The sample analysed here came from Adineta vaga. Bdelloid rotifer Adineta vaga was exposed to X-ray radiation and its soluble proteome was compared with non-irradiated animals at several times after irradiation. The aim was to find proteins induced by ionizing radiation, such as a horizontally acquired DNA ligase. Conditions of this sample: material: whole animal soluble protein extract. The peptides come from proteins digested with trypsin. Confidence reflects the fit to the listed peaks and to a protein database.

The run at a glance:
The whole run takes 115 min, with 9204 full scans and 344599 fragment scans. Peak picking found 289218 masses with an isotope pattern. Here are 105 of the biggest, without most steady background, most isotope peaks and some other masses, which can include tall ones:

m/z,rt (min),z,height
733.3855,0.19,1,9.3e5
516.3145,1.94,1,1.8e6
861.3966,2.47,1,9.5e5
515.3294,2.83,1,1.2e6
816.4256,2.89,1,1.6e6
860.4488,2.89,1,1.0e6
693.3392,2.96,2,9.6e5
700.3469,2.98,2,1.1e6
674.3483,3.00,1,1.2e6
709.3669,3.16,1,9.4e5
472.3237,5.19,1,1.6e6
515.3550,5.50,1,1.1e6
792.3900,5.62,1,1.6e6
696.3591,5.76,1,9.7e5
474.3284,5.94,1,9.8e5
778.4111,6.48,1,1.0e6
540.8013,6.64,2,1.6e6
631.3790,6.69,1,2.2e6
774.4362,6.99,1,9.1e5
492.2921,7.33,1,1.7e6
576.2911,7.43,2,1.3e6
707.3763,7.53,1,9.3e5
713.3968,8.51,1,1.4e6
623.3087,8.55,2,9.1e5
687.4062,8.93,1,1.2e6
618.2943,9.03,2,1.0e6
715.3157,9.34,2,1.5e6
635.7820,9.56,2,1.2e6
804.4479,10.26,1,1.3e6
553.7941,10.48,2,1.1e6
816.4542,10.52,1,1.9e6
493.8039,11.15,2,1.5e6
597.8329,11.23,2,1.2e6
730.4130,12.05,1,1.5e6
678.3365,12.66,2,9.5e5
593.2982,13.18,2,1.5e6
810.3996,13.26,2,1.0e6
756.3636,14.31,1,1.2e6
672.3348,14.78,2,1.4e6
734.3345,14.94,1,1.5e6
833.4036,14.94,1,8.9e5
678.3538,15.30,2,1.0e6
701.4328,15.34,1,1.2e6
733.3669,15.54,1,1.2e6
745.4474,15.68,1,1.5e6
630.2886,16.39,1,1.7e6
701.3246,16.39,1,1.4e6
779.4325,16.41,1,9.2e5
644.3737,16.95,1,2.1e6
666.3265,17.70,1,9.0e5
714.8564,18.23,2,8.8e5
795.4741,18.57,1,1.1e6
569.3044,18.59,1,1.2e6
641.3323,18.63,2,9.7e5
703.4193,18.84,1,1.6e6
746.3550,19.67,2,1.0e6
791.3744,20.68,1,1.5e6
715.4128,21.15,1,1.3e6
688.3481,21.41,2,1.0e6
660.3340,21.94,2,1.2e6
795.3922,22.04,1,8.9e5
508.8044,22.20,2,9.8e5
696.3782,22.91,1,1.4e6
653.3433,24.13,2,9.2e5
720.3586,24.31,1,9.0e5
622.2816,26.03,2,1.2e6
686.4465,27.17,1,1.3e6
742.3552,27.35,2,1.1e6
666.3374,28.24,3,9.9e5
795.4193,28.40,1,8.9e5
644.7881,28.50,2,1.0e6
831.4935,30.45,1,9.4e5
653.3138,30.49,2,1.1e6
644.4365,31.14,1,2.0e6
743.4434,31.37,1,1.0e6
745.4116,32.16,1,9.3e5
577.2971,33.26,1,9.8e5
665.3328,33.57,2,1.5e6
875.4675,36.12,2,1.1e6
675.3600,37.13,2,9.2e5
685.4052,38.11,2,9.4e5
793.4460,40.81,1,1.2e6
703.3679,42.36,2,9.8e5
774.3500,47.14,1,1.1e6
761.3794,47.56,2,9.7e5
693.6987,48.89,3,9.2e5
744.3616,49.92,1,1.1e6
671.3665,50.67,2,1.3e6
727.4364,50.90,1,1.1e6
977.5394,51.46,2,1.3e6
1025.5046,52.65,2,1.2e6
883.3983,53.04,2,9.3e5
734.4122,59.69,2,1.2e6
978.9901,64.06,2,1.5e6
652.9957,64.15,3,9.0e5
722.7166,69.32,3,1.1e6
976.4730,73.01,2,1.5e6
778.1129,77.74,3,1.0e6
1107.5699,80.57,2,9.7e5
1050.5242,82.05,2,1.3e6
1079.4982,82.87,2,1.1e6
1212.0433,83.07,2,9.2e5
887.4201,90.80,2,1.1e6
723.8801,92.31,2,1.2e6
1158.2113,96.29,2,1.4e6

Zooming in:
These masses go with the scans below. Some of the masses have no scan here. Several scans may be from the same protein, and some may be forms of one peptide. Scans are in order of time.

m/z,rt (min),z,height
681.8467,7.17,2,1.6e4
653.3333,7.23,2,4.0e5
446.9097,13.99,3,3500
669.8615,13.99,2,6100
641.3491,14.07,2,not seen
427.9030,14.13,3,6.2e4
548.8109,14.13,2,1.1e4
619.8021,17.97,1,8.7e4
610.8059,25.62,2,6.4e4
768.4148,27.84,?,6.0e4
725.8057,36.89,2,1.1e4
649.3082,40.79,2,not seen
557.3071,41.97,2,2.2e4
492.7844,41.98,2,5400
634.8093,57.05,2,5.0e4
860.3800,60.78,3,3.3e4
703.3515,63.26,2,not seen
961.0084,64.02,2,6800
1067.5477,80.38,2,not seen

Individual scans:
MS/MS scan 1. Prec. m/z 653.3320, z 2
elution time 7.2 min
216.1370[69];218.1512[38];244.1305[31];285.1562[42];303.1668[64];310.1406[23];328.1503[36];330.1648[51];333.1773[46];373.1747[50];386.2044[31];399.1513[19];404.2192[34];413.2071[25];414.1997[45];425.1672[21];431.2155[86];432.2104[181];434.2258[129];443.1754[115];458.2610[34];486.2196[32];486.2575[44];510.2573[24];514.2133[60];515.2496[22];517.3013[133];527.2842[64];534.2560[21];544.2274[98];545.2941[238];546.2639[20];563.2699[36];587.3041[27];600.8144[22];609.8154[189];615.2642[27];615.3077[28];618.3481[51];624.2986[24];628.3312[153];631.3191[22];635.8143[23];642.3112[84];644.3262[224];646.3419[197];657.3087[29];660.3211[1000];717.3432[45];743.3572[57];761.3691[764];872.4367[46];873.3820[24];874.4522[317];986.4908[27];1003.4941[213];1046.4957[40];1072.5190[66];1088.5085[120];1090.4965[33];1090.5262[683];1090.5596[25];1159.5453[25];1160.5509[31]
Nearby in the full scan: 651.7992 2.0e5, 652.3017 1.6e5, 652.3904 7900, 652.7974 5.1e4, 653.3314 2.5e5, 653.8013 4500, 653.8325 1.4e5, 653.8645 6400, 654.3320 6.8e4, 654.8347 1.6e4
Top hit: SKSEITPETDAK (prob. 0.99)
Source protein: ATP synthase subunit alpha, mitochondrial (BJG266_LOCUS9839, A0A813YTP9, Adineta steineri)
Fragment ions: [(218.1512, "y2+"), (333.1773, "y3+"), (434.2258, "y4+"), (563.2699, "y5+"), (660.3211, "y6+"), (761.3691, "y7+"), (874.4522, "y8+"), (1003.4941, "y9+"), (1090.5262, "y10+"), (609.8154, "y11++"), (216.1370, "b2+"), (303.1668, "b3+"), (432.2104, "b4+"), (545.2941, "b5+"), (646.3419, "b6+"), (872.4367, "b8+"), (1088.5085, "b10+"), (1159.5453, "b11+"), (642.3112, "y6-H2O+"), (743.3572, "y7-H2O+"), (1072.5190, "y10-H2O+"), (600.8144, "y11-H2O++"), (285.1562, "b3-H2O+"), (414.1997, "b4-H2O+"), (527.2842, "b5-H2O+"), (628.3312, "b6-H2O+"), (517.3013, "a5+"), (618.3481, "a6+"), (644.3262, "prec-H2O++"), (310.1406, "int. TPE-H2O"), (328.1503, "int. TPE"), (330.1648, "int. SEI"), (431.2155, "int. SEIT"), (443.1754, "int. PETD"), (458.2610, "int. KSEI"), (514.2133, "int. PETDA"), (1160.5509, "b11+ iso1")]

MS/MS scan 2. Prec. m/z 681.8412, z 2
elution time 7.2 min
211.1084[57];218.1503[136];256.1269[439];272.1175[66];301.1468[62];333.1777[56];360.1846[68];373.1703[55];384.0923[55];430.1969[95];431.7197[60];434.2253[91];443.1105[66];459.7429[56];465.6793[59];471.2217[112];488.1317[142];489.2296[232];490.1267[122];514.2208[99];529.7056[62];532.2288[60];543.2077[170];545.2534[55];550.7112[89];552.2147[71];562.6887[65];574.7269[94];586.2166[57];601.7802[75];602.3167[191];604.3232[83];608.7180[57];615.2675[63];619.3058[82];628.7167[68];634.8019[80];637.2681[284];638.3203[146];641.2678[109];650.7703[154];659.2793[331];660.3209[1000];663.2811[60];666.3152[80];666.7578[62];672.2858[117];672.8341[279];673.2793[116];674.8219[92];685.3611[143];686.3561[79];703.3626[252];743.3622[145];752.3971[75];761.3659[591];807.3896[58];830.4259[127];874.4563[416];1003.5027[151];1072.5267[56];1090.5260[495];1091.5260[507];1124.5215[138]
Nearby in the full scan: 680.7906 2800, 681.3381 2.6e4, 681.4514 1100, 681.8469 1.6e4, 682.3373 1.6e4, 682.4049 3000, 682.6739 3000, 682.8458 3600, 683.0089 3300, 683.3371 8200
Compared with scan 1, this peptide measures about 57.02 Da heavier. The peaks in common include that scan's y2+, y3+, y4+, y6+, y7+, y8+, y9+ and y10+. Shifted by that mass, divided by the ion's charge: scan 1's b3+ to 360.1846, b4+ to 489.2296, b5+ to 602.3167, b6+ to 703.3626, y11++ to 638.3203.
Top hit: SK[+57.0215]SEITPETDAK (prob. 0.70)
Source protein: ATP synthase subunit alpha, mitochondrial (BJG266_LOCUS9839, A0A813YTP9, Adineta steineri), if the peptide is right
Fragment ions: [(218.1503, "y2+"), (333.1777, "y3+"), (434.2253, "y4+"), (660.3209, "y6+"), (761.3659, "y7+"), (874.4563, "y8+"), (1003.5027, "y9+"), (1090.5260, "y10+"), (638.3203, "y11++"), (360.1846, "b3+"), (489.2296, "b4+"), (602.3167, "b5+"), (703.3626, "b6+"), (545.2534, "y5-H2O+"), (743.3622, "y7-H2O+"), (1072.5267, "y10-H2O+"), (256.1269, "b2-NH3+"), (471.2217, "b4-H2O+"), (685.3611, "b6-H2O+"), (672.8341, "prec-H2O++"), (1091.5260, "y10+ iso1")]

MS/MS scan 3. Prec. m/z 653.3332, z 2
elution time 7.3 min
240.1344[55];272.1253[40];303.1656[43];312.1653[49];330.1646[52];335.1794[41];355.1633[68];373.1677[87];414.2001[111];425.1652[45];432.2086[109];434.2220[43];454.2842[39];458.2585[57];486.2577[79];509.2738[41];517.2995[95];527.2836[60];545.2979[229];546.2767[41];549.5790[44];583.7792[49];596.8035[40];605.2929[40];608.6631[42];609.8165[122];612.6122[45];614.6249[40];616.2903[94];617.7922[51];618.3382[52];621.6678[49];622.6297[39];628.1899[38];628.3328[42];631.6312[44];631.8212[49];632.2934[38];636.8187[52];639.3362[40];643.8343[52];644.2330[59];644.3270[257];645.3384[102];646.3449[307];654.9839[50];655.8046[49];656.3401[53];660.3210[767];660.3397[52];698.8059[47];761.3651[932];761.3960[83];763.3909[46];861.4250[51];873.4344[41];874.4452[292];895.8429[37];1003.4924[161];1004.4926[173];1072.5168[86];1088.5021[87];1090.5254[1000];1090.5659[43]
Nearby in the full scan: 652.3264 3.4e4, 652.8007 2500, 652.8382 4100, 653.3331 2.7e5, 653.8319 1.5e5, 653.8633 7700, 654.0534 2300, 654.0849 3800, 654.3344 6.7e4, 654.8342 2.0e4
The same precursor as scan 1 and at about the same time. The peaks in common include scan 1's b10+, y4+, y6+, y7+, y8+, y9+, y10+ and y11++.
Top hit: SKSEITPETDAK (prob. 0.99)
Source protein: ATP synthase subunit alpha, mitochondrial (BJG266_LOCUS9839, A0A813YTP9, Adineta steineri)
Fragment ions: [(434.2220, "y4+"), (660.3210, "y6+"), (761.3651, "y7+"), (874.4452, "y8+"), (1003.4924, "y9+"), (1090.5254, "y10+"), (609.8165, "y11++"), (303.1656, "b3+"), (432.2086, "b4+"), (545.2979, "b5+"), (646.3449, "b6+"), (1088.5021, "b10+"), (1072.5168, "y10-H2O+"), (414.2001, "b4-H2O+"), (527.2836, "b5-H2O+"), (628.3328, "b6-H2O+"), (517.2995, "a5+"), (644.3270, "prec-H2O++"), (330.1646, "int. SEI"), (458.2585, "int. KSEI"), (1004.4926, "y9+ iso1")]

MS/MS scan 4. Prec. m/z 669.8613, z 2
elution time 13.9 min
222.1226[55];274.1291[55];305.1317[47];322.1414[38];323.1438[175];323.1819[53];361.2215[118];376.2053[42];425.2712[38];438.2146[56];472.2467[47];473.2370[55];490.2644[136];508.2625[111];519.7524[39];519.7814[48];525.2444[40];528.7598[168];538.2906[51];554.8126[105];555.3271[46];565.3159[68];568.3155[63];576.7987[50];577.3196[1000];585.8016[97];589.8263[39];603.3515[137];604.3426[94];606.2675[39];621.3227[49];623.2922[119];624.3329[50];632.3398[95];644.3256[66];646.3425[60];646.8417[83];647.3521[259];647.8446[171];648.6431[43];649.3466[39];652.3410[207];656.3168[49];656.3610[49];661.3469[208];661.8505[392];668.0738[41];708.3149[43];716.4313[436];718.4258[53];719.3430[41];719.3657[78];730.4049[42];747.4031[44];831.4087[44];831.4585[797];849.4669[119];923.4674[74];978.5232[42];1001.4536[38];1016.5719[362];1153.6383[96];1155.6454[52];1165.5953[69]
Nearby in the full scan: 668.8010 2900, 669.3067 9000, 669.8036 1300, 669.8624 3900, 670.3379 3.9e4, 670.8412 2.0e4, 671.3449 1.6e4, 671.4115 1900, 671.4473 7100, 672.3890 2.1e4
Top hit: GQHK[+57.0215]DILESVR (prob. 0.90)
Source protein: ATP synthase subunit alpha, mitochondrial (BJG266_LOCUS9839, A0A813YTP9, Adineta steineri)
Fragment ions: [(361.2215, "y3+"), (490.2644, "y4+"), (603.3515, "y5+"), (716.4313, "y6+"), (831.4585, "y7+"), (1016.5719, "y8+"), (1153.6383, "y9+"), (577.3196, "y9++"), (323.1438, "b3+"), (508.2625, "b4+"), (623.2922, "b5+"), (849.4669, "b7+"), (472.2467, "y4-H2O+"), (473.2370, "y4-NH3+"), (568.3155, "y9-H2O++"), (632.3398, "y10-H2O++"), (305.1317, "b3-H2O+"), (606.2675, "b5-NH3+"), (719.3430, "b6-NH3+"), (661.3469, "prec-NH3++"), (323.1819, "int. HK[+57.0215]")]

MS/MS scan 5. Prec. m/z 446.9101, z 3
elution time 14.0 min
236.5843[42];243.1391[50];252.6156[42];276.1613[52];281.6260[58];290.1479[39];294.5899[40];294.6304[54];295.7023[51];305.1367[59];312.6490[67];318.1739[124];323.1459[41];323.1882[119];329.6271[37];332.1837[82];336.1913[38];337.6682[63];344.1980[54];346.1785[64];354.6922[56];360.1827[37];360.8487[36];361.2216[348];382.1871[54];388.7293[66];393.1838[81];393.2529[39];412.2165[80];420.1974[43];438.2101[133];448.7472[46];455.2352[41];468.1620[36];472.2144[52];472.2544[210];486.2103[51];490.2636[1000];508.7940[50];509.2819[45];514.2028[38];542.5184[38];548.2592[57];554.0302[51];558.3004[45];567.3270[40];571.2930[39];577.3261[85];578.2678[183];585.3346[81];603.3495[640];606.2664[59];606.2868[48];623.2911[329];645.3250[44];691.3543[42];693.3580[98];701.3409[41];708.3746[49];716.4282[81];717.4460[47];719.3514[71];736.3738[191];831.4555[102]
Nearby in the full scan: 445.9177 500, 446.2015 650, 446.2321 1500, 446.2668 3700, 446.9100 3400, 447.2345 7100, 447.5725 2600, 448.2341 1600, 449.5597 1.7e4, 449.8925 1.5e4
The same neutral mass as scan 4, at another charge and at about the same time. Shared peaks include scan 4's b3+, b5+, y3+, y4+, y5+, y6+, y7+ and y9++.
Top hit: GQHK[+57.0215]DILESVR (prob. 0.75)
Source protein: ATP synthase subunit alpha, mitochondrial (BJG266_LOCUS9839, A0A813YTP9, Adineta steineri), if the peptide is right
Fragment ions: [(361.2216, "y3+"), (490.2636, "y4+"), (603.3495, "y5+"), (716.4282, "y6+"), (831.4555, "y7+"), (508.7940, "y8++"), (577.3261, "y9++"), (323.1459, "b3+"), (623.2911, "b5+"), (736.3738, "b6+"), (344.1980, "y3-NH3+"), (472.2544, "y4-H2O+"), (585.3346, "y5-H2O+"), (305.1367, "b3-H2O+"), (606.2664, "b5-NH3+"), (719.3514, "b6-NH3+"), (360.1827, "b6-NH3++"), (438.2101, "int. HK[+57.0215]D")]

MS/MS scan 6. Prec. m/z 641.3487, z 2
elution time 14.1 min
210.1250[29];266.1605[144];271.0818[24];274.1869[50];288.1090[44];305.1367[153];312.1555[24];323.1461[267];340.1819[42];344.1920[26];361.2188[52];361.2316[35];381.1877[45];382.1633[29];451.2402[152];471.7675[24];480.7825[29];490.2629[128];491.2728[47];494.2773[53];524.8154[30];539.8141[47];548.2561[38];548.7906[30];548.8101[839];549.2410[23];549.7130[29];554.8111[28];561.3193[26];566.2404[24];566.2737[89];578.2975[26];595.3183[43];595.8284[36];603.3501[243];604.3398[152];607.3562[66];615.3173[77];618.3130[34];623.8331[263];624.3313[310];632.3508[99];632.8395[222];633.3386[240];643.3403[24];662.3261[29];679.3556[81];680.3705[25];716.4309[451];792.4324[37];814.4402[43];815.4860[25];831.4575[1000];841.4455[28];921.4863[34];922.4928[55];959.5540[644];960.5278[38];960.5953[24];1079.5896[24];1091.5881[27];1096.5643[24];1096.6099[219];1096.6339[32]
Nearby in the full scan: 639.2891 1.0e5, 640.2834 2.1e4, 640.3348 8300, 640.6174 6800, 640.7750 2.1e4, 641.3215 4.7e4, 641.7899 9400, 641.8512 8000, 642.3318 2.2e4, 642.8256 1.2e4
Compared with scan 4, the neutral mass is about 57.03 Da lighter. The peaks in common include scan 4's b3+, y3+, y4+, y5+, y6+ and y7+. Shifted by that mass: scan 4's b4+ to 451.2402, b5+ to 566.2737, b7+ to 792.4324, y8+ to 959.5540, y9+ to 1096.6099.
Top hit: GQHKDILESVR (prob. 0.99)
Source protein: ATP synthase subunit alpha, mitochondrial (BJG266_LOCUS9839, A0A813YTP9, Adineta steineri)
Fragment ions: [(274.1869, "y2+"), (361.2188, "y3+"), (490.2629, "y4+"), (603.3501, "y5+"), (716.4309, "y6+"), (831.4575, "y7+"), (959.5540, "y8+"), (1096.6099, "y9+"), (548.8101, "y9++"), (323.1461, "b3+"), (451.2402, "b4+"), (566.2737, "b5+"), (679.3556, "b6+"), (340.1819, "b6++"), (792.4324, "b7+"), (921.4863, "b8+"), (344.1920, "y3-NH3+"), (814.4402, "y7-NH3+"), (471.7675, "y8-NH3++"), (1079.5896, "y9-NH3+"), (539.8141, "y9-H2O++"), (305.1367, "b3-H2O+"), (548.2561, "b5-H2O+"), (549.2410, "b5-NH3+"), (662.3261, "b6-NH3+"), (632.3508, "prec-H2O++"), (632.8395, "prec-NH3++"), (266.1605, "int. HK"), (381.1877, "int. HKD"), (633.3386, "prec-NH3++ iso1")]

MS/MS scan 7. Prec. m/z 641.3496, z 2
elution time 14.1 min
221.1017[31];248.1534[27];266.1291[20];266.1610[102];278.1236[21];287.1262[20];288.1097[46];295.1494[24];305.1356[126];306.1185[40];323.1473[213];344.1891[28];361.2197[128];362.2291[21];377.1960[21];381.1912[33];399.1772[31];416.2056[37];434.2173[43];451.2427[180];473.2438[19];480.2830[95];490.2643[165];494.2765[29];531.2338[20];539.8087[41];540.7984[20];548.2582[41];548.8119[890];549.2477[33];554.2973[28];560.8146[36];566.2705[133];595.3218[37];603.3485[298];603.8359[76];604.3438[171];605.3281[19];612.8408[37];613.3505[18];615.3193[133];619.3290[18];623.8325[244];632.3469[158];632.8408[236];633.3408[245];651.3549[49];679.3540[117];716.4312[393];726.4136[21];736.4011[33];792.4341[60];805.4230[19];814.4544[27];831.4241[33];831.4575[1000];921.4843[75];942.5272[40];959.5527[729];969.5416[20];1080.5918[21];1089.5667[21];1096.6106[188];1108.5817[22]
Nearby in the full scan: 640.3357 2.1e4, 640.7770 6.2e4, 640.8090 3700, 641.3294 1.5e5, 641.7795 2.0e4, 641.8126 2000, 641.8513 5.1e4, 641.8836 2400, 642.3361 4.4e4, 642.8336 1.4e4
The same precursor as scan 6 and at about the same time. Shared peaks include that scan's y3+, y4+, y5+, y6+, y7+, y8+, y9+ and y9++.
Top hit: GQHKDILESVR (prob. 0.99)
Source protein: ATP synthase subunit alpha, mitochondrial (BJG266_LOCUS9839, A0A813YTP9, Adineta steineri)
Fragment ions: [(361.2197, "y3+"), (490.2643, "y4+"), (603.3485, "y5+"), (716.4312, "y6+"), (831.4575, "y7+"), (959.5527, "y8+"), (480.2830, "y8++"), (1096.6106, "y9+"), (548.8119, "y9++"), (612.8408, "y10++"), (323.1473, "b3+"), (451.2427, "b4+"), (566.2705, "b5+"), (679.3540, "b6+"), (792.4341, "b7+"), (921.4843, "b8+"), (554.2973, "b10++"), (344.1891, "y3-NH3+"), (942.5272, "y8-NH3+"), (539.8087, "y9-H2O++"), (603.8359, "y10-H2O++"), (305.1356, "b3-H2O+"), (306.1185, "b3-NH3+"), (434.2173, "b4-NH3+"), (548.2582, "b5-H2O+"), (549.2477, "b5-NH3+"), (1089.5667, "b10-H2O+"), (295.1494, "a3+"), (651.3549, "a6+"), (632.3469, "prec-H2O++"), (632.8408, "prec-NH3++"), (266.1610, "int. HK"), (381.1912, "int. HKD"), (494.2765, "int. HKDI"), (633.3408, "prec-NH3++ iso1")]

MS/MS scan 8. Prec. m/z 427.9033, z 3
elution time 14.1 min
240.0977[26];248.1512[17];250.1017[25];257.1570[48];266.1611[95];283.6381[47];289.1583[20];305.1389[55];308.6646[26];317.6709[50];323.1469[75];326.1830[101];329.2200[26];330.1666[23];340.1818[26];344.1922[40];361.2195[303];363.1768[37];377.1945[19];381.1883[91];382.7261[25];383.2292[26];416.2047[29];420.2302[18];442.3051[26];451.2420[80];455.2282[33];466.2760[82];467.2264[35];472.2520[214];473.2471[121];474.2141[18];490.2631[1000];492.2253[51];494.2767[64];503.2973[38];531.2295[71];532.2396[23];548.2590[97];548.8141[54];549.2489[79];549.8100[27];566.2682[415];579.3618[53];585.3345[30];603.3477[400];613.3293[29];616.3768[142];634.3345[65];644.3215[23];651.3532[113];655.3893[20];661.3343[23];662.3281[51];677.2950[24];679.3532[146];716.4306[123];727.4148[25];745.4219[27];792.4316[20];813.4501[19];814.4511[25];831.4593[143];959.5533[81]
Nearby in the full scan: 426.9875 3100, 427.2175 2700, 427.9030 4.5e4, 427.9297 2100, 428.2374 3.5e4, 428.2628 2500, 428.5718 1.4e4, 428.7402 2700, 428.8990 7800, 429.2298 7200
The same neutral mass as scan 7, at another charge and at about the same time. Shared peaks include that scan's b7+, y3+, y4+, y5+, y6+, y7+, y8+ and y9++.
Top hit: GQHKDILESVR (prob. 0.99)
Source protein: ATP synthase subunit alpha, mitochondrial (BJG266_LOCUS9839, A0A813YTP9, Adineta steineri)
Fragment ions: [(361.2195, "y3+"), (490.2631, "y4+"), (603.3477, "y5+"), (716.4306, "y6+"), (831.4593, "y7+"), (959.5533, "y8+"), (548.8141, "y9++"), (323.1469, "b3+"), (451.2420, "b4+"), (566.2682, "b5+"), (283.6381, "b5++"), (679.3532, "b6+"), (340.1818, "b6++"), (792.4316, "b7+"), (344.1922, "y3-NH3+"), (472.2520, "y4-H2O+"), (585.3345, "y5-H2O+"), (813.4501, "y7-H2O+"), (305.1389, "b3-H2O+"), (548.2590, "b5-H2O+"), (662.3281, "b6-NH3+"), (266.1611, "int. HK"), (330.1666, "int. LES"), (381.1883, "int. HKD"), (494.2767, "int. HKDI")]

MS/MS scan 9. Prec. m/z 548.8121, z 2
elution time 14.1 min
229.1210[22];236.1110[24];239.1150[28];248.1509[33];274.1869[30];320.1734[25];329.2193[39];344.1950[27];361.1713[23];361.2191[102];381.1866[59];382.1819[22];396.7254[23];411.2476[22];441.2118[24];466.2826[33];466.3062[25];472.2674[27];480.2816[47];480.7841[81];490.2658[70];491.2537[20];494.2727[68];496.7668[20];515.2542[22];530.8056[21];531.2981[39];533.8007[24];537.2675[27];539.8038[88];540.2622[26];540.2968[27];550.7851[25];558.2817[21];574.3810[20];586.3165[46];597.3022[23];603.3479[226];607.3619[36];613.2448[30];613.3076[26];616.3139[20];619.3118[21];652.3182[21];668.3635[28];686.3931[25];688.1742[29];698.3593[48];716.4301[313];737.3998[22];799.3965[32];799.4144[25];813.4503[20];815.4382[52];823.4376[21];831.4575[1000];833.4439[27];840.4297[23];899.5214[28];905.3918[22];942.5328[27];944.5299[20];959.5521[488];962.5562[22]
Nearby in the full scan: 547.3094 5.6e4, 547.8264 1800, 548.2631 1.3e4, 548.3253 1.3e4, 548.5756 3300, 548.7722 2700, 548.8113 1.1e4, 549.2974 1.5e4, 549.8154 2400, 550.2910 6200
Against scan 6, this peptide measures about 185.07 Da lighter. Shared peaks include that scan's y2+, y3+, y4+, y5+, y6+, y7+ and y8+. Shifted by that mass: scan 6's b6+ to 494.2727 (b4+ here), b7+ to 607.3619 (b5+ here).
Top hit: HKDILESVR (prob. 0.99)
Source protein: ATP synthase subunit alpha, mitochondrial (BJG266_LOCUS9839, A0A813YTP9, Adineta steineri)
Fragment ions: [(274.1869, "y2+"), (361.2191, "y3+"), (490.2658, "y4+"), (603.3479, "y5+"), (716.4301, "y6+"), (831.4575, "y7+"), (959.5521, "y8+"), (480.2816, "y8++"), (381.1866, "b3+"), (494.2727, "b4+"), (607.3619, "b5+"), (823.4376, "b7+"), (344.1950, "y3-NH3+"), (586.3165, "y5-NH3+"), (813.4503, "y7-H2O+"), (942.5328, "y8-NH3+"), (248.1509, "b2-H2O+"), (539.8038, "prec-H2O++"), (540.2968, "prec-NH3++")]

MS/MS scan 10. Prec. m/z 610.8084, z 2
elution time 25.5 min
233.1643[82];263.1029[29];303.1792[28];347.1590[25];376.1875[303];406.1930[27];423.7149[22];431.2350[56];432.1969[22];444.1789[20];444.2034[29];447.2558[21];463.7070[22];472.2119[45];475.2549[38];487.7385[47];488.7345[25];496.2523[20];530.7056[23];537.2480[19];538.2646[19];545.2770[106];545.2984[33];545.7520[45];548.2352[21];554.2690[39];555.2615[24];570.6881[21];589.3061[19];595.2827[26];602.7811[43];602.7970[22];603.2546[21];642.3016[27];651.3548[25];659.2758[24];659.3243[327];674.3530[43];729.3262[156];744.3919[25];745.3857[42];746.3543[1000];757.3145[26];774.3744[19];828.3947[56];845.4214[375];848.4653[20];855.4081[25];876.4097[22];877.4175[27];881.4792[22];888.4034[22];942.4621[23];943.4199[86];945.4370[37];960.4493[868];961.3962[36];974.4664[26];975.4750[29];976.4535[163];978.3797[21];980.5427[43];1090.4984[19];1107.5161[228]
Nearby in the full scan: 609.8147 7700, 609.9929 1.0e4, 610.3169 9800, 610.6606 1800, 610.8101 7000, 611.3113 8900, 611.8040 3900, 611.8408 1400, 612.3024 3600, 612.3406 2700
Top hit: IFDVSNNQQR (prob. 0.99)
Source protein: Protein SEC13 homolog (XAT740_LOCUS26213, A0A814ZYJ6, Adineta ricciae)
Fragment ions: [(303.1792, "y2+"), (431.2350, "y3+"), (545.2770, "y4+"), (659.3243, "y5+"), (746.3543, "y6+"), (845.4214, "y7+"), (960.4493, "y8+"), (1107.5161, "y9+"), (554.2690, "y9++"), (376.1875, "b3+"), (475.2549, "b4+"), (642.3016, "y5-NH3+"), (729.3262, "y6-NH3+"), (828.3947, "y7-NH3+"), (943.4199, "y8-NH3+"), (472.2119, "y8-NH3++"), (1090.4984, "y9-NH3+"), (545.7520, "y9-NH3++"), (233.1643, "a2+"), (263.1029, "int. FD")]

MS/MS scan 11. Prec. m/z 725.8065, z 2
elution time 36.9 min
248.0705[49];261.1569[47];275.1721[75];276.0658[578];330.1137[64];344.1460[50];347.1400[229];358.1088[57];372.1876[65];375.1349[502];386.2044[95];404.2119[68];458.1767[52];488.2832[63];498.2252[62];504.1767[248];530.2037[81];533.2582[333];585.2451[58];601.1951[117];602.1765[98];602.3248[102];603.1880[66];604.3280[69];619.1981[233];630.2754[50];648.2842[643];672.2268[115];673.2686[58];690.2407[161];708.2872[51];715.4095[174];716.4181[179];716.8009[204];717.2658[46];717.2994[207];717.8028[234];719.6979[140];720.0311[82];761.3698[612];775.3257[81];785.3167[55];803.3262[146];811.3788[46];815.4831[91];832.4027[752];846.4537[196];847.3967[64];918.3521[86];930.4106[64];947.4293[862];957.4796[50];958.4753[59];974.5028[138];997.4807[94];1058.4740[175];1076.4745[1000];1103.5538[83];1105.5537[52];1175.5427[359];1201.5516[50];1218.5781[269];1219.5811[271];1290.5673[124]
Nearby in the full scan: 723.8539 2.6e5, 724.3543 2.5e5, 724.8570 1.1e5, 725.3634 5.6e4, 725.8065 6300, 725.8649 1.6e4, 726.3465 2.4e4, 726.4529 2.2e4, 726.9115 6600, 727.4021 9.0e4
Top hit: C[+57.0215]DVEDALDEEQK (prob. 0.99)
Source protein: Isobutyryl-CoA dehydrogenase, mitochondrial (BJG266_LOCUS10083, A0A813Z629, Adineta steineri)
Fragment ions: [(275.1721, "y2+"), (404.2119, "y3+"), (533.2582, "y4+"), (648.2842, "y5+"), (761.3698, "y6+"), (832.4027, "y7+"), (947.4293, "y8+"), (1076.4745, "y9+"), (1175.5427, "y10+"), (1290.5673, "y11+"), (276.0658, "b2+"), (375.1349, "b3+"), (504.1767, "b4+"), (619.1981, "b5+"), (690.2407, "b6+"), (803.3262, "b7+"), (918.3521, "b8+"), (386.2044, "y3-H2O+"), (630.2754, "y5-H2O+"), (372.1876, "y6-H2O++"), (930.4106, "y8-NH3+"), (1058.4740, "y9-H2O+"), (601.1951, "b5-H2O+"), (672.2268, "b6-H2O+"), (785.3167, "b7-H2O+"), (248.0705, "a2+"), (347.1400, "a3+"), (775.3257, "a7+"), (716.8009, "prec-H2O++"), (717.2994, "prec-NH3++"), (344.1460, "int. DVE"), (717.8028, "prec-NH3++ iso1")]

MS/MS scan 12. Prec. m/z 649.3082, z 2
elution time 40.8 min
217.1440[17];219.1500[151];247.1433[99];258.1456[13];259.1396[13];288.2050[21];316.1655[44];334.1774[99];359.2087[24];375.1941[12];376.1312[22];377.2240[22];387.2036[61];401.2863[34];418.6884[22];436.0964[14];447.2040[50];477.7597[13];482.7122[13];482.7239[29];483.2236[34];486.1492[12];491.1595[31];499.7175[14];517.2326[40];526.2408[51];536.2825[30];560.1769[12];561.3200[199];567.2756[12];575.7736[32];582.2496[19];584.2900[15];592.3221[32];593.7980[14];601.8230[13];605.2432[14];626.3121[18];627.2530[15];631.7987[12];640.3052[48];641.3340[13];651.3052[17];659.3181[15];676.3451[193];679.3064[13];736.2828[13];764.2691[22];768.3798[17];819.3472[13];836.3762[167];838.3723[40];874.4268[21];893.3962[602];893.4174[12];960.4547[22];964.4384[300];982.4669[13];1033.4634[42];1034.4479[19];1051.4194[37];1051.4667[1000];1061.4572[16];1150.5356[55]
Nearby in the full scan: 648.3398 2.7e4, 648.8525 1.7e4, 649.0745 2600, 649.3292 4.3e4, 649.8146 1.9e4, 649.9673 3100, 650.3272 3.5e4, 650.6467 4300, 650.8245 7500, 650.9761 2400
Top hit: FVSAGC[+57.0215]DC[+57.0215]LIR (prob. 0.99)
Source protein: a variant or close relative of Protein SEC13 homolog (XAT740_LOCUS26213, A0A814ZYJ6, Adineta ricciae)
Fragment ions: [(288.2050, "y2+"), (401.2863, "y3+"), (561.3200, "y4+"), (676.3451, "y5+"), (836.3762, "y6+"), (418.6884, "y6++"), (893.3962, "y7+"), (447.2040, "y7++"), (964.4384, "y8+"), (482.7239, "y8++"), (1051.4667, "y9+"), (526.2408, "y9++"), (1150.5356, "y10+"), (575.7736, "y10++"), (247.1433, "b2+"), (334.1774, "b3+"), (659.3181, "y5-NH3+"), (819.3472, "y6-NH3+"), (1033.4634, "y9-H2O+"), (1034.4479, "y9-NH3+"), (517.2326, "y9-H2O++"), (316.1655, "b3-H2O+"), (387.2036, "b4-H2O+"), (219.1500, "a2+"), (640.3052, "prec-H2O++"), (258.1456, "int. VSA"), (376.1312, "int. SAGC[+57.0215]"), (436.0964, "int. C[+57.0215]DC[+57.0215]"), (483.2236, "y8++ iso1")]

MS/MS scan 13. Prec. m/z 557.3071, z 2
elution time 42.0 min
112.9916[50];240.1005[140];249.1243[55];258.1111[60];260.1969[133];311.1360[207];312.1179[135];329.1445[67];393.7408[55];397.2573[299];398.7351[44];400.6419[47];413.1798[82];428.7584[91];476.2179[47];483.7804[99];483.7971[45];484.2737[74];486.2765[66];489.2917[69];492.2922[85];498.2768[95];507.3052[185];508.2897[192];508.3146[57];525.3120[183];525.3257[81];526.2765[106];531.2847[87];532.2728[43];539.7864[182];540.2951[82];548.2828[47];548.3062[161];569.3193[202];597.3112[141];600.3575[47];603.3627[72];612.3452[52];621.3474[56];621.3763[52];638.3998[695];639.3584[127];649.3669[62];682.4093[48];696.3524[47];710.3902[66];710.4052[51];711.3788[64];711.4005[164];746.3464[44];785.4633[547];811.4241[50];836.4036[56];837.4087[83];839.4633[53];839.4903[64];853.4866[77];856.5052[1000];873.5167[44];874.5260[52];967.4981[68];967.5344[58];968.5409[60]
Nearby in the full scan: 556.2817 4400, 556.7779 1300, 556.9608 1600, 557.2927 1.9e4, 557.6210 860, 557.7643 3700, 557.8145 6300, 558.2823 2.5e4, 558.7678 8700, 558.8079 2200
Top hit: EQAFLQHLK (prob. 0.99)
Source protein: ATP synthase subunit alpha, mitochondrial (BJG266_LOCUS9839, A0A813YTP9, Adineta steineri)
Fragment ions: [(260.1969, "y2+"), (397.2573, "y3+"), (525.3120, "y4+"), (638.3998, "y5+"), (785.4633, "y6+"), (856.5052, "y7+"), (428.7584, "y7++"), (258.1111, "b2+"), (329.1445, "b3+"), (476.2179, "b4+"), (967.4981, "b8+"), (507.3052, "y4-H2O+"), (508.2897, "y4-NH3+"), (621.3763, "y5-NH3+"), (839.4903, "y7-NH3+"), (967.5344, "y8-NH3+"), (484.2737, "y8-NH3++"), (240.1005, "b2-H2O+"), (311.1360, "b3-H2O+"), (312.1179, "b3-NH3+"), (836.4036, "b7-H2O+"), (548.3062, "prec-H2O++"), (492.2922, "int. LQHL"), (526.2765, "int. FLQH"), (968.5409, "y8-NH3+ iso1")]

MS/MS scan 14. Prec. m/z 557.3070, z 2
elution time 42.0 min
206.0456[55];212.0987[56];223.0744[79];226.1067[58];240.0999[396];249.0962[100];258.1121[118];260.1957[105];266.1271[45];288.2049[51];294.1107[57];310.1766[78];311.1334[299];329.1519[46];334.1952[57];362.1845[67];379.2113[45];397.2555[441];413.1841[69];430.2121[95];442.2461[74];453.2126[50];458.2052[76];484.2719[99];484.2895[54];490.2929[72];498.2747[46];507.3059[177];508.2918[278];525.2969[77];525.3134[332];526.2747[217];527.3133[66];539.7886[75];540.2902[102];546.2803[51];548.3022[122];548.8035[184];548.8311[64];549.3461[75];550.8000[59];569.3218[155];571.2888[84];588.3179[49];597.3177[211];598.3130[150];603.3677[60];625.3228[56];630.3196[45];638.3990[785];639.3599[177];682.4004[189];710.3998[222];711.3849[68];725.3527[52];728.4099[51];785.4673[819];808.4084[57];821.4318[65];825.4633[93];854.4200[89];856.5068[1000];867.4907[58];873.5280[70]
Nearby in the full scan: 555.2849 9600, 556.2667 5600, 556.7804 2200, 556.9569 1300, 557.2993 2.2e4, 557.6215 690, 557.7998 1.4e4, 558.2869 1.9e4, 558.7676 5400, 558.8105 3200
The same precursor as scan 13 and at about the same time. Recurring here: that scan's b2+, b3+, y2+, y3+, y4+, y5+, y6+ and y7+.
Top hit: EQAFLQHLK (prob. 0.99)
Source protein: ATP synthase subunit alpha, mitochondrial (BJG266_LOCUS9839, A0A813YTP9, Adineta steineri)
Fragment ions: [(260.1957, "y2+"), (397.2555, "y3+"), (525.3134, "y4+"), (638.3990, "y5+"), (785.4673, "y6+"), (856.5068, "y7+"), (258.1121, "b2+"), (329.1519, "b3+"), (854.4200, "b7+"), (507.3059, "y4-H2O+"), (508.2918, "y4-NH3+"), (484.2719, "y8-NH3++"), (240.0999, "b2-H2O+"), (311.1334, "b3-H2O+"), (458.2052, "b4-H2O+"), (571.2888, "b5-H2O+"), (548.3022, "prec-H2O++"), (548.8035, "prec-NH3++"), (266.1271, "int. QH"), (379.2113, "int. LQH"), (526.2747, "int. FLQH")]

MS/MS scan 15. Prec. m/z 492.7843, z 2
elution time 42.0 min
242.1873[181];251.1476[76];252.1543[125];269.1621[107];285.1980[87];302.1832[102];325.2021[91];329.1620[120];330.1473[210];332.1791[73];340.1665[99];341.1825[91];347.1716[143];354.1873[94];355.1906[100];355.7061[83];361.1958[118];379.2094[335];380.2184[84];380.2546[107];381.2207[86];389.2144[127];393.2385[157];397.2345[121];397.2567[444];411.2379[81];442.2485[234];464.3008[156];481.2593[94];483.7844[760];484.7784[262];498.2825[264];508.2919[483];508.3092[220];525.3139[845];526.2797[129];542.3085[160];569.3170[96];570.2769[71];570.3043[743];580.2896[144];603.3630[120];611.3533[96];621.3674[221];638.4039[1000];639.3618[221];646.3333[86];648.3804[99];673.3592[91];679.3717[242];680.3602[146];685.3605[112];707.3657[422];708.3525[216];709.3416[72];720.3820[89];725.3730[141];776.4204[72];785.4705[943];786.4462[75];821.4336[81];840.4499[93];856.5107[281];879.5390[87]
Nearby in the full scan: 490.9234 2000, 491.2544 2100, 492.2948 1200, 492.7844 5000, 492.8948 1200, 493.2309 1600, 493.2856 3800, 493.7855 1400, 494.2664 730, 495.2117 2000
Compared with scan 14, this peptide measures about 129.05 Da lighter. The peaks in common include scan 14's y3+, y4+, y5+, y6+ and y7+. Moved by the same mass: scan 14's b7+ to 725.3730 (b6+ here).
Top hit: QAFLQHLK (prob. 0.99)
Source protein: ATP synthase subunit alpha, mitochondrial (BJG266_LOCUS9839, A0A813YTP9, Adineta steineri)
Fragment ions: [(397.2567, "y3+"), (525.3139, "y4+"), (638.4039, "y5+"), (785.4705, "y6+"), (393.2385, "y6++"), (856.5107, "y7+"), (347.1716, "b3+"), (725.3730, "b6+"), (242.1873, "y2-H2O+"), (508.2919, "y4-NH3+"), (621.3674, "y5-NH3+"), (329.1620, "b3-H2O+"), (330.1473, "b3-NH3+"), (442.2485, "b4-H2O+"), (570.3043, "b5-H2O+"), (707.3657, "b6-H2O+"), (708.3525, "b6-NH3+"), (354.1873, "b6-H2O++"), (821.4336, "b7-NH3+"), (483.7844, "prec-H2O++"), (379.2094, "int. LQH"), (526.2797, "int. FLQH")]

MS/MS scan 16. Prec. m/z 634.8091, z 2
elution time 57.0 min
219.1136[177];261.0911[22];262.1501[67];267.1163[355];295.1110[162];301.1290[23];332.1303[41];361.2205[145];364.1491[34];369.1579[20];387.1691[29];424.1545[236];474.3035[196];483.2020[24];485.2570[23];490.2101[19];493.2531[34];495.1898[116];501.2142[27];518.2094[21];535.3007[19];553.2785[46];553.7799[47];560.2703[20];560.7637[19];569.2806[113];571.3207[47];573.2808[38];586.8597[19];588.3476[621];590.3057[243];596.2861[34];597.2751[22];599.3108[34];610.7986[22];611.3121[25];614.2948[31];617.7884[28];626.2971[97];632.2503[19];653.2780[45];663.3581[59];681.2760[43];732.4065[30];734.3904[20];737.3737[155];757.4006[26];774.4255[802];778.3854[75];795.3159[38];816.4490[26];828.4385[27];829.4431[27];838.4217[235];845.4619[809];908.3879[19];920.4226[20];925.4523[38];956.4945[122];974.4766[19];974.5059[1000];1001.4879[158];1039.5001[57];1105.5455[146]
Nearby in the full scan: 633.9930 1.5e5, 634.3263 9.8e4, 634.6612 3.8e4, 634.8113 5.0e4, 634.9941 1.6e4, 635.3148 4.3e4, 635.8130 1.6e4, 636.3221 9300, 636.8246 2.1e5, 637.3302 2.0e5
Top hit: YMEAWNIVSR (prob. 0.99)
Source protein: Mitochondrial import inner membrane translocase subunit (EDS130_LOCUS27420, A0A814EFM9, Adineta ricciae)
Fragment ions: [(262.1501, "y2+"), (361.2205, "y3+"), (474.3035, "y4+"), (588.3476, "y5+"), (774.4255, "y6+"), (845.4619, "y7+"), (974.5059, "y8+"), (1105.5455, "y9+"), (553.2785, "y9++"), (295.1110, "b2+"), (424.1545, "b3+"), (495.1898, "b4+"), (681.2760, "b5+"), (795.3159, "b6+"), (908.3879, "b7+"), (571.3207, "y5-NH3+"), (757.4006, "y6-NH3+"), (828.4385, "y7-NH3+"), (956.4945, "y8-H2O+"), (267.1163, "a2+"), (653.2780, "a5+"), (626.2971, "prec-NH3++"), (261.0911, "int. ME"), (301.1290, "int. WN"), (332.1303, "int. MEA"), (369.1579, "int. EAW-H2O"), (387.1691, "int. EAW"), (518.2094, "int. MEAW"), (553.7799, "y9++ iso1"), (829.4431, "y7-NH3+ iso1")]

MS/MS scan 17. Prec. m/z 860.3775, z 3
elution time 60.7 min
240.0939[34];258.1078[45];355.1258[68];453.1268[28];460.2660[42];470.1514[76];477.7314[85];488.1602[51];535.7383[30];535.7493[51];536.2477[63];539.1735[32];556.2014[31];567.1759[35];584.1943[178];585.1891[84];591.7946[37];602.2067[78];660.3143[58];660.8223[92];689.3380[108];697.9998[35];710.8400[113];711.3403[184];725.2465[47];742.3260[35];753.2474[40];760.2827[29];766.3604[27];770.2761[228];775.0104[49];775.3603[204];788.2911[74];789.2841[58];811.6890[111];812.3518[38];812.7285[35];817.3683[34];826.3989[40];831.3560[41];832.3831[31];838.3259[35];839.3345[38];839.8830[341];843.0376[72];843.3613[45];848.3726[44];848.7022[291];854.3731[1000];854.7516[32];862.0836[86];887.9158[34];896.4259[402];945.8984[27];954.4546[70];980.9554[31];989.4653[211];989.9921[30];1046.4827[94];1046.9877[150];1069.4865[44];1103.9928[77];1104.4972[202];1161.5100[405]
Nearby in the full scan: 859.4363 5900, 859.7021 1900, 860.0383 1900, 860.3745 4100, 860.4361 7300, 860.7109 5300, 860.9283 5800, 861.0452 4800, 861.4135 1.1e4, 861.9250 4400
Top hit: unidentified

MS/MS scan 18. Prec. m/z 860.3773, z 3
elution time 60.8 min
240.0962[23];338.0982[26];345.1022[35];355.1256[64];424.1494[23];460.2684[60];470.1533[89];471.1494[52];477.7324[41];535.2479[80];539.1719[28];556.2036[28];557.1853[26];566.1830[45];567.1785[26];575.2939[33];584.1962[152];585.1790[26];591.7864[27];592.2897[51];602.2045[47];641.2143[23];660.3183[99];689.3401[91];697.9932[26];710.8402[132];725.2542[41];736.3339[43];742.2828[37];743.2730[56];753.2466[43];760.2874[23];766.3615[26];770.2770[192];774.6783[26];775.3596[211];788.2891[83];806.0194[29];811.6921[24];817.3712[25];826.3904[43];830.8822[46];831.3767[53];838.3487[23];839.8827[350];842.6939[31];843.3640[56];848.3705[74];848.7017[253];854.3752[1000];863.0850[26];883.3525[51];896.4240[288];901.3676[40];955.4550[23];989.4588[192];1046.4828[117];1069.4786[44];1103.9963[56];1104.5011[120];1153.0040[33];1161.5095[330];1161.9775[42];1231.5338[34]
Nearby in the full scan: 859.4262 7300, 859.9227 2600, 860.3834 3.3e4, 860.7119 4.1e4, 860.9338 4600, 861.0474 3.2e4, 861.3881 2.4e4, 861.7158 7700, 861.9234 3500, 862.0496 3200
Top hit: no peptide assigned

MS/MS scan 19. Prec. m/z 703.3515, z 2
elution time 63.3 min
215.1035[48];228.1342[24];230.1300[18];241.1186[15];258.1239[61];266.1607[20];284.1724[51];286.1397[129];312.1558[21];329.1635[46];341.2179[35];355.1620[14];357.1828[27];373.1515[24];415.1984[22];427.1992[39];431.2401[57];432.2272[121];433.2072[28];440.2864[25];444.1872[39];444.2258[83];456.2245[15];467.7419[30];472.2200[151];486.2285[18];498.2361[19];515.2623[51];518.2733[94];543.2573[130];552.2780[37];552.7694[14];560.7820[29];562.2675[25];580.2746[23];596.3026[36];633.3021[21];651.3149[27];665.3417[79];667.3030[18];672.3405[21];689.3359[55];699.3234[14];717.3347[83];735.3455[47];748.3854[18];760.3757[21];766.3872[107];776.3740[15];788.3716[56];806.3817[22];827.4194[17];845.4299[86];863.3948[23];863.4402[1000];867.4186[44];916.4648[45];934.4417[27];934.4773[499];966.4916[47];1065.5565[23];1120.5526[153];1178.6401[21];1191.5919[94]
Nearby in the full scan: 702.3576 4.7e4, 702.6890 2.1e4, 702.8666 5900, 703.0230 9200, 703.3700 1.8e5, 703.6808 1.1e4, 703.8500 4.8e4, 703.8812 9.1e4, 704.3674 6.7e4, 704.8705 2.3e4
Top hit: DVAWAPTFSFHK (prob. 0.99)
Source protein: Protein SEC13 homolog (XAT740_LOCUS26213, A0A814ZYJ6, Adineta ricciae)
Fragment ions: [(284.1724, "y2+"), (431.2401, "y3+"), (518.2733, "y4+"), (665.3417, "y5+"), (766.3872, "y6+"), (863.4402, "y7+"), (432.2272, "y7++"), (934.4773, "y8+"), (467.7419, "y8++"), (1120.5526, "y9+"), (560.7820, "y9++"), (1191.5919, "y10+"), (596.3026, "y10++"), (215.1035, "b2+"), (286.1397, "b3+"), (472.2200, "b4+"), (543.2573, "b5+"), (266.1607, "y2-H2O+"), (748.3854, "y6-H2O+"), (845.4299, "y7-H2O+"), (916.4648, "y8-H2O+"), (444.2258, "a4+"), (515.2623, "a5+"), (230.1300, "int. AW-CO"), (258.1239, "int. AW"), (329.1635, "int. AWA"), (433.2072, "int. PTFS"), (456.2245, "int. WAPT"), (580.2746, "int. PTFSF"), (717.3347, "int. PTFSFH")]
Likely interfering peptide: VQLVVTVVDYDR (2+, m/z 703.39): b2+ 228.1342, b3+ 341.2179, b4+ 440.2864, y5+ 667.3030, y7+ 867.4186, y8+ 966.4916, y9+ 1065.5565, y10+ 1178.6401

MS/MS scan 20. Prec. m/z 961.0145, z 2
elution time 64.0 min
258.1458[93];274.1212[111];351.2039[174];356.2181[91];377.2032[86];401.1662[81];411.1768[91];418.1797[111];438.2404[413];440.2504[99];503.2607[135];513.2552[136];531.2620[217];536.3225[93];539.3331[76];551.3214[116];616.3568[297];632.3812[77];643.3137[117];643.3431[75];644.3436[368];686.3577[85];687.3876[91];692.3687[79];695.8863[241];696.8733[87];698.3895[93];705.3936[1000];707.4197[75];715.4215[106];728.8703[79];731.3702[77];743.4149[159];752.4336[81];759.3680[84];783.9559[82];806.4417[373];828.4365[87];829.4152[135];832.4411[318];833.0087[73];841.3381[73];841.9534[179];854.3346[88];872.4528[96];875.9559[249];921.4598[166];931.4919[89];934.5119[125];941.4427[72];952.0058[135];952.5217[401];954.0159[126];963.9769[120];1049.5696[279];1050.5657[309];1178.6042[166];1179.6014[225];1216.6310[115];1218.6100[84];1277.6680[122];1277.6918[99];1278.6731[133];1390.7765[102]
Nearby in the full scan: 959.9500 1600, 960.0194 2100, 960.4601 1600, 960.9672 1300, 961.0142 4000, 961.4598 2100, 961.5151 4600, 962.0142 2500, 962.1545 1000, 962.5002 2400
Top hit: no reliable match

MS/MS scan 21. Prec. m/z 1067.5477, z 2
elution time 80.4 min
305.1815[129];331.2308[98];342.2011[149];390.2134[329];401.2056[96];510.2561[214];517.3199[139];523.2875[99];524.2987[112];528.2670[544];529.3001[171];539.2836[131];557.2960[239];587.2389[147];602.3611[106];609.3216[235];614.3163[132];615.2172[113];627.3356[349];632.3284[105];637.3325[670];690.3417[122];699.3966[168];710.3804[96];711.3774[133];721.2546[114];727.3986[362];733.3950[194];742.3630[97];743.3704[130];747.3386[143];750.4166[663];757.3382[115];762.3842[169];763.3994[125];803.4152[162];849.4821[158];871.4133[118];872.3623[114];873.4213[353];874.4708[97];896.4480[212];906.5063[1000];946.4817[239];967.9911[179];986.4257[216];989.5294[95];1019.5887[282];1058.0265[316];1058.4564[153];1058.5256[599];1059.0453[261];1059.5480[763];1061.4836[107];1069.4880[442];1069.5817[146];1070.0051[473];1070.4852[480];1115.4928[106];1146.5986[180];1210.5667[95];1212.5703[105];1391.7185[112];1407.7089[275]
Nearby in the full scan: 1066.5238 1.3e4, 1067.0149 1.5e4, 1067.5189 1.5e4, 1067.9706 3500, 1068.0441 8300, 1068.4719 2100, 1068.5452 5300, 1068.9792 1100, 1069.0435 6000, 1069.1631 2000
Top hit: LSNELGIFNSPSLC[+57.0215]VISQR (prob. 0.99)
Source protein: J domain-containing protein (XAT740_LOCUS44949, A0A815YWS3, Adineta ricciae)
Fragment ions: [(390.2134, "y3+"), (602.3611, "y5+"), (762.3842, "y6+"), (1059.5480, "y9+"), (1146.5986, "y10+"), (1407.7089, "y12+"), (557.2960, "b5+"), (614.3163, "b6+"), (727.3986, "b7+"), (874.4708, "b8+"), (539.2836, "b5-H2O+"), (710.3804, "b7-NH3+"), (529.3001, "a5+"), (1059.0453, "prec-NH3++")]

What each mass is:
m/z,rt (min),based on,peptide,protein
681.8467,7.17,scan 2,SK[+57.0215]SEITPETDAK (uncertain),"ATP synthase subunit alpha, mitochondrial (A0A813YTP9), if the peptide is right"
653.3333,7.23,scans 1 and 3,SKSEITPETDAK,"ATP synthase subunit alpha, mitochondrial (A0A813YTP9)"
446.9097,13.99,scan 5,GQHK[+57.0215]DILESVR (uncertain),"ATP synthase subunit alpha, mitochondrial (A0A813YTP9), if the peptide is right"
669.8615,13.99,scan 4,GQHK[+57.0215]DILESVR,"ATP synthase subunit alpha, mitochondrial (A0A813YTP9)"
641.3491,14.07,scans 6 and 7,GQHKDILESVR,"ATP synthase subunit alpha, mitochondrial (A0A813YTP9)"
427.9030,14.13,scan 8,GQHKDILESVR,"ATP synthase subunit alpha, mitochondrial (A0A813YTP9)"
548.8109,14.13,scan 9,HKDILESVR,"ATP synthase subunit alpha, mitochondrial (A0A813YTP9)"
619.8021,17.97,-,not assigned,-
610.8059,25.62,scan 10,IFDVSNNQQR,Protein SEC13 homolog (A0A814ZYJ6)
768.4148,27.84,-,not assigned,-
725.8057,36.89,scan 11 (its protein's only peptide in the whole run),C[+57.0215]DVEDALDEEQK,"Isobutyryl-CoA dehydrogenase, mitochondrial (A0A813Z629) (rests on one peptide)"
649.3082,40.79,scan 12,FVSAGC[+57.0215]DC[+57.0215]LIR,a variant or close relative of Protein SEC13 homolog (A0A814ZYJ6)
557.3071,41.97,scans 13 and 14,EQAFLQHLK,"ATP synthase subunit alpha, mitochondrial (A0A813YTP9)"
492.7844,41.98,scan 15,QAFLQHLK,"ATP synthase subunit alpha, mitochondrial (A0A813YTP9)"
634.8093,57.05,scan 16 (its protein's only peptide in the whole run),YMEAWNIVSR,Mitochondrial import inner membrane translocase subunit (A0A814EFM9) (rests on one peptide)
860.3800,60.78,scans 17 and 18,not assigned,-
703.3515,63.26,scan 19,DVAWAPTFSFHK,Protein SEC13 homolog (A0A814ZYJ6)
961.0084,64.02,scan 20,not assigned,-
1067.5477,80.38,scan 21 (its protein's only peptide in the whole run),LSNELGIFNSPSLC[+57.0215]VISQR,J domain-containing protein (A0A815YWS3) (rests on one peptide)

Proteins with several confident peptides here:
- Scans 1, 3, 4, 6, 7, 8, 9, 13, 14 and 15: 5 peptides of ATP synthase subunit alpha, mitochondrial (BJG266_LOCUS9839, A0A813YTP9, Adineta steineri). These scans cover residues 1047-1078 of its 1092 residues. Scans 2 and 5 may belong here too.
- Scans 10, 12 and 19: 3 peptides of Protein SEC13 homolog (XAT740_LOCUS26213, A0A814ZYJ6, Adineta ricciae) or of its close relatives.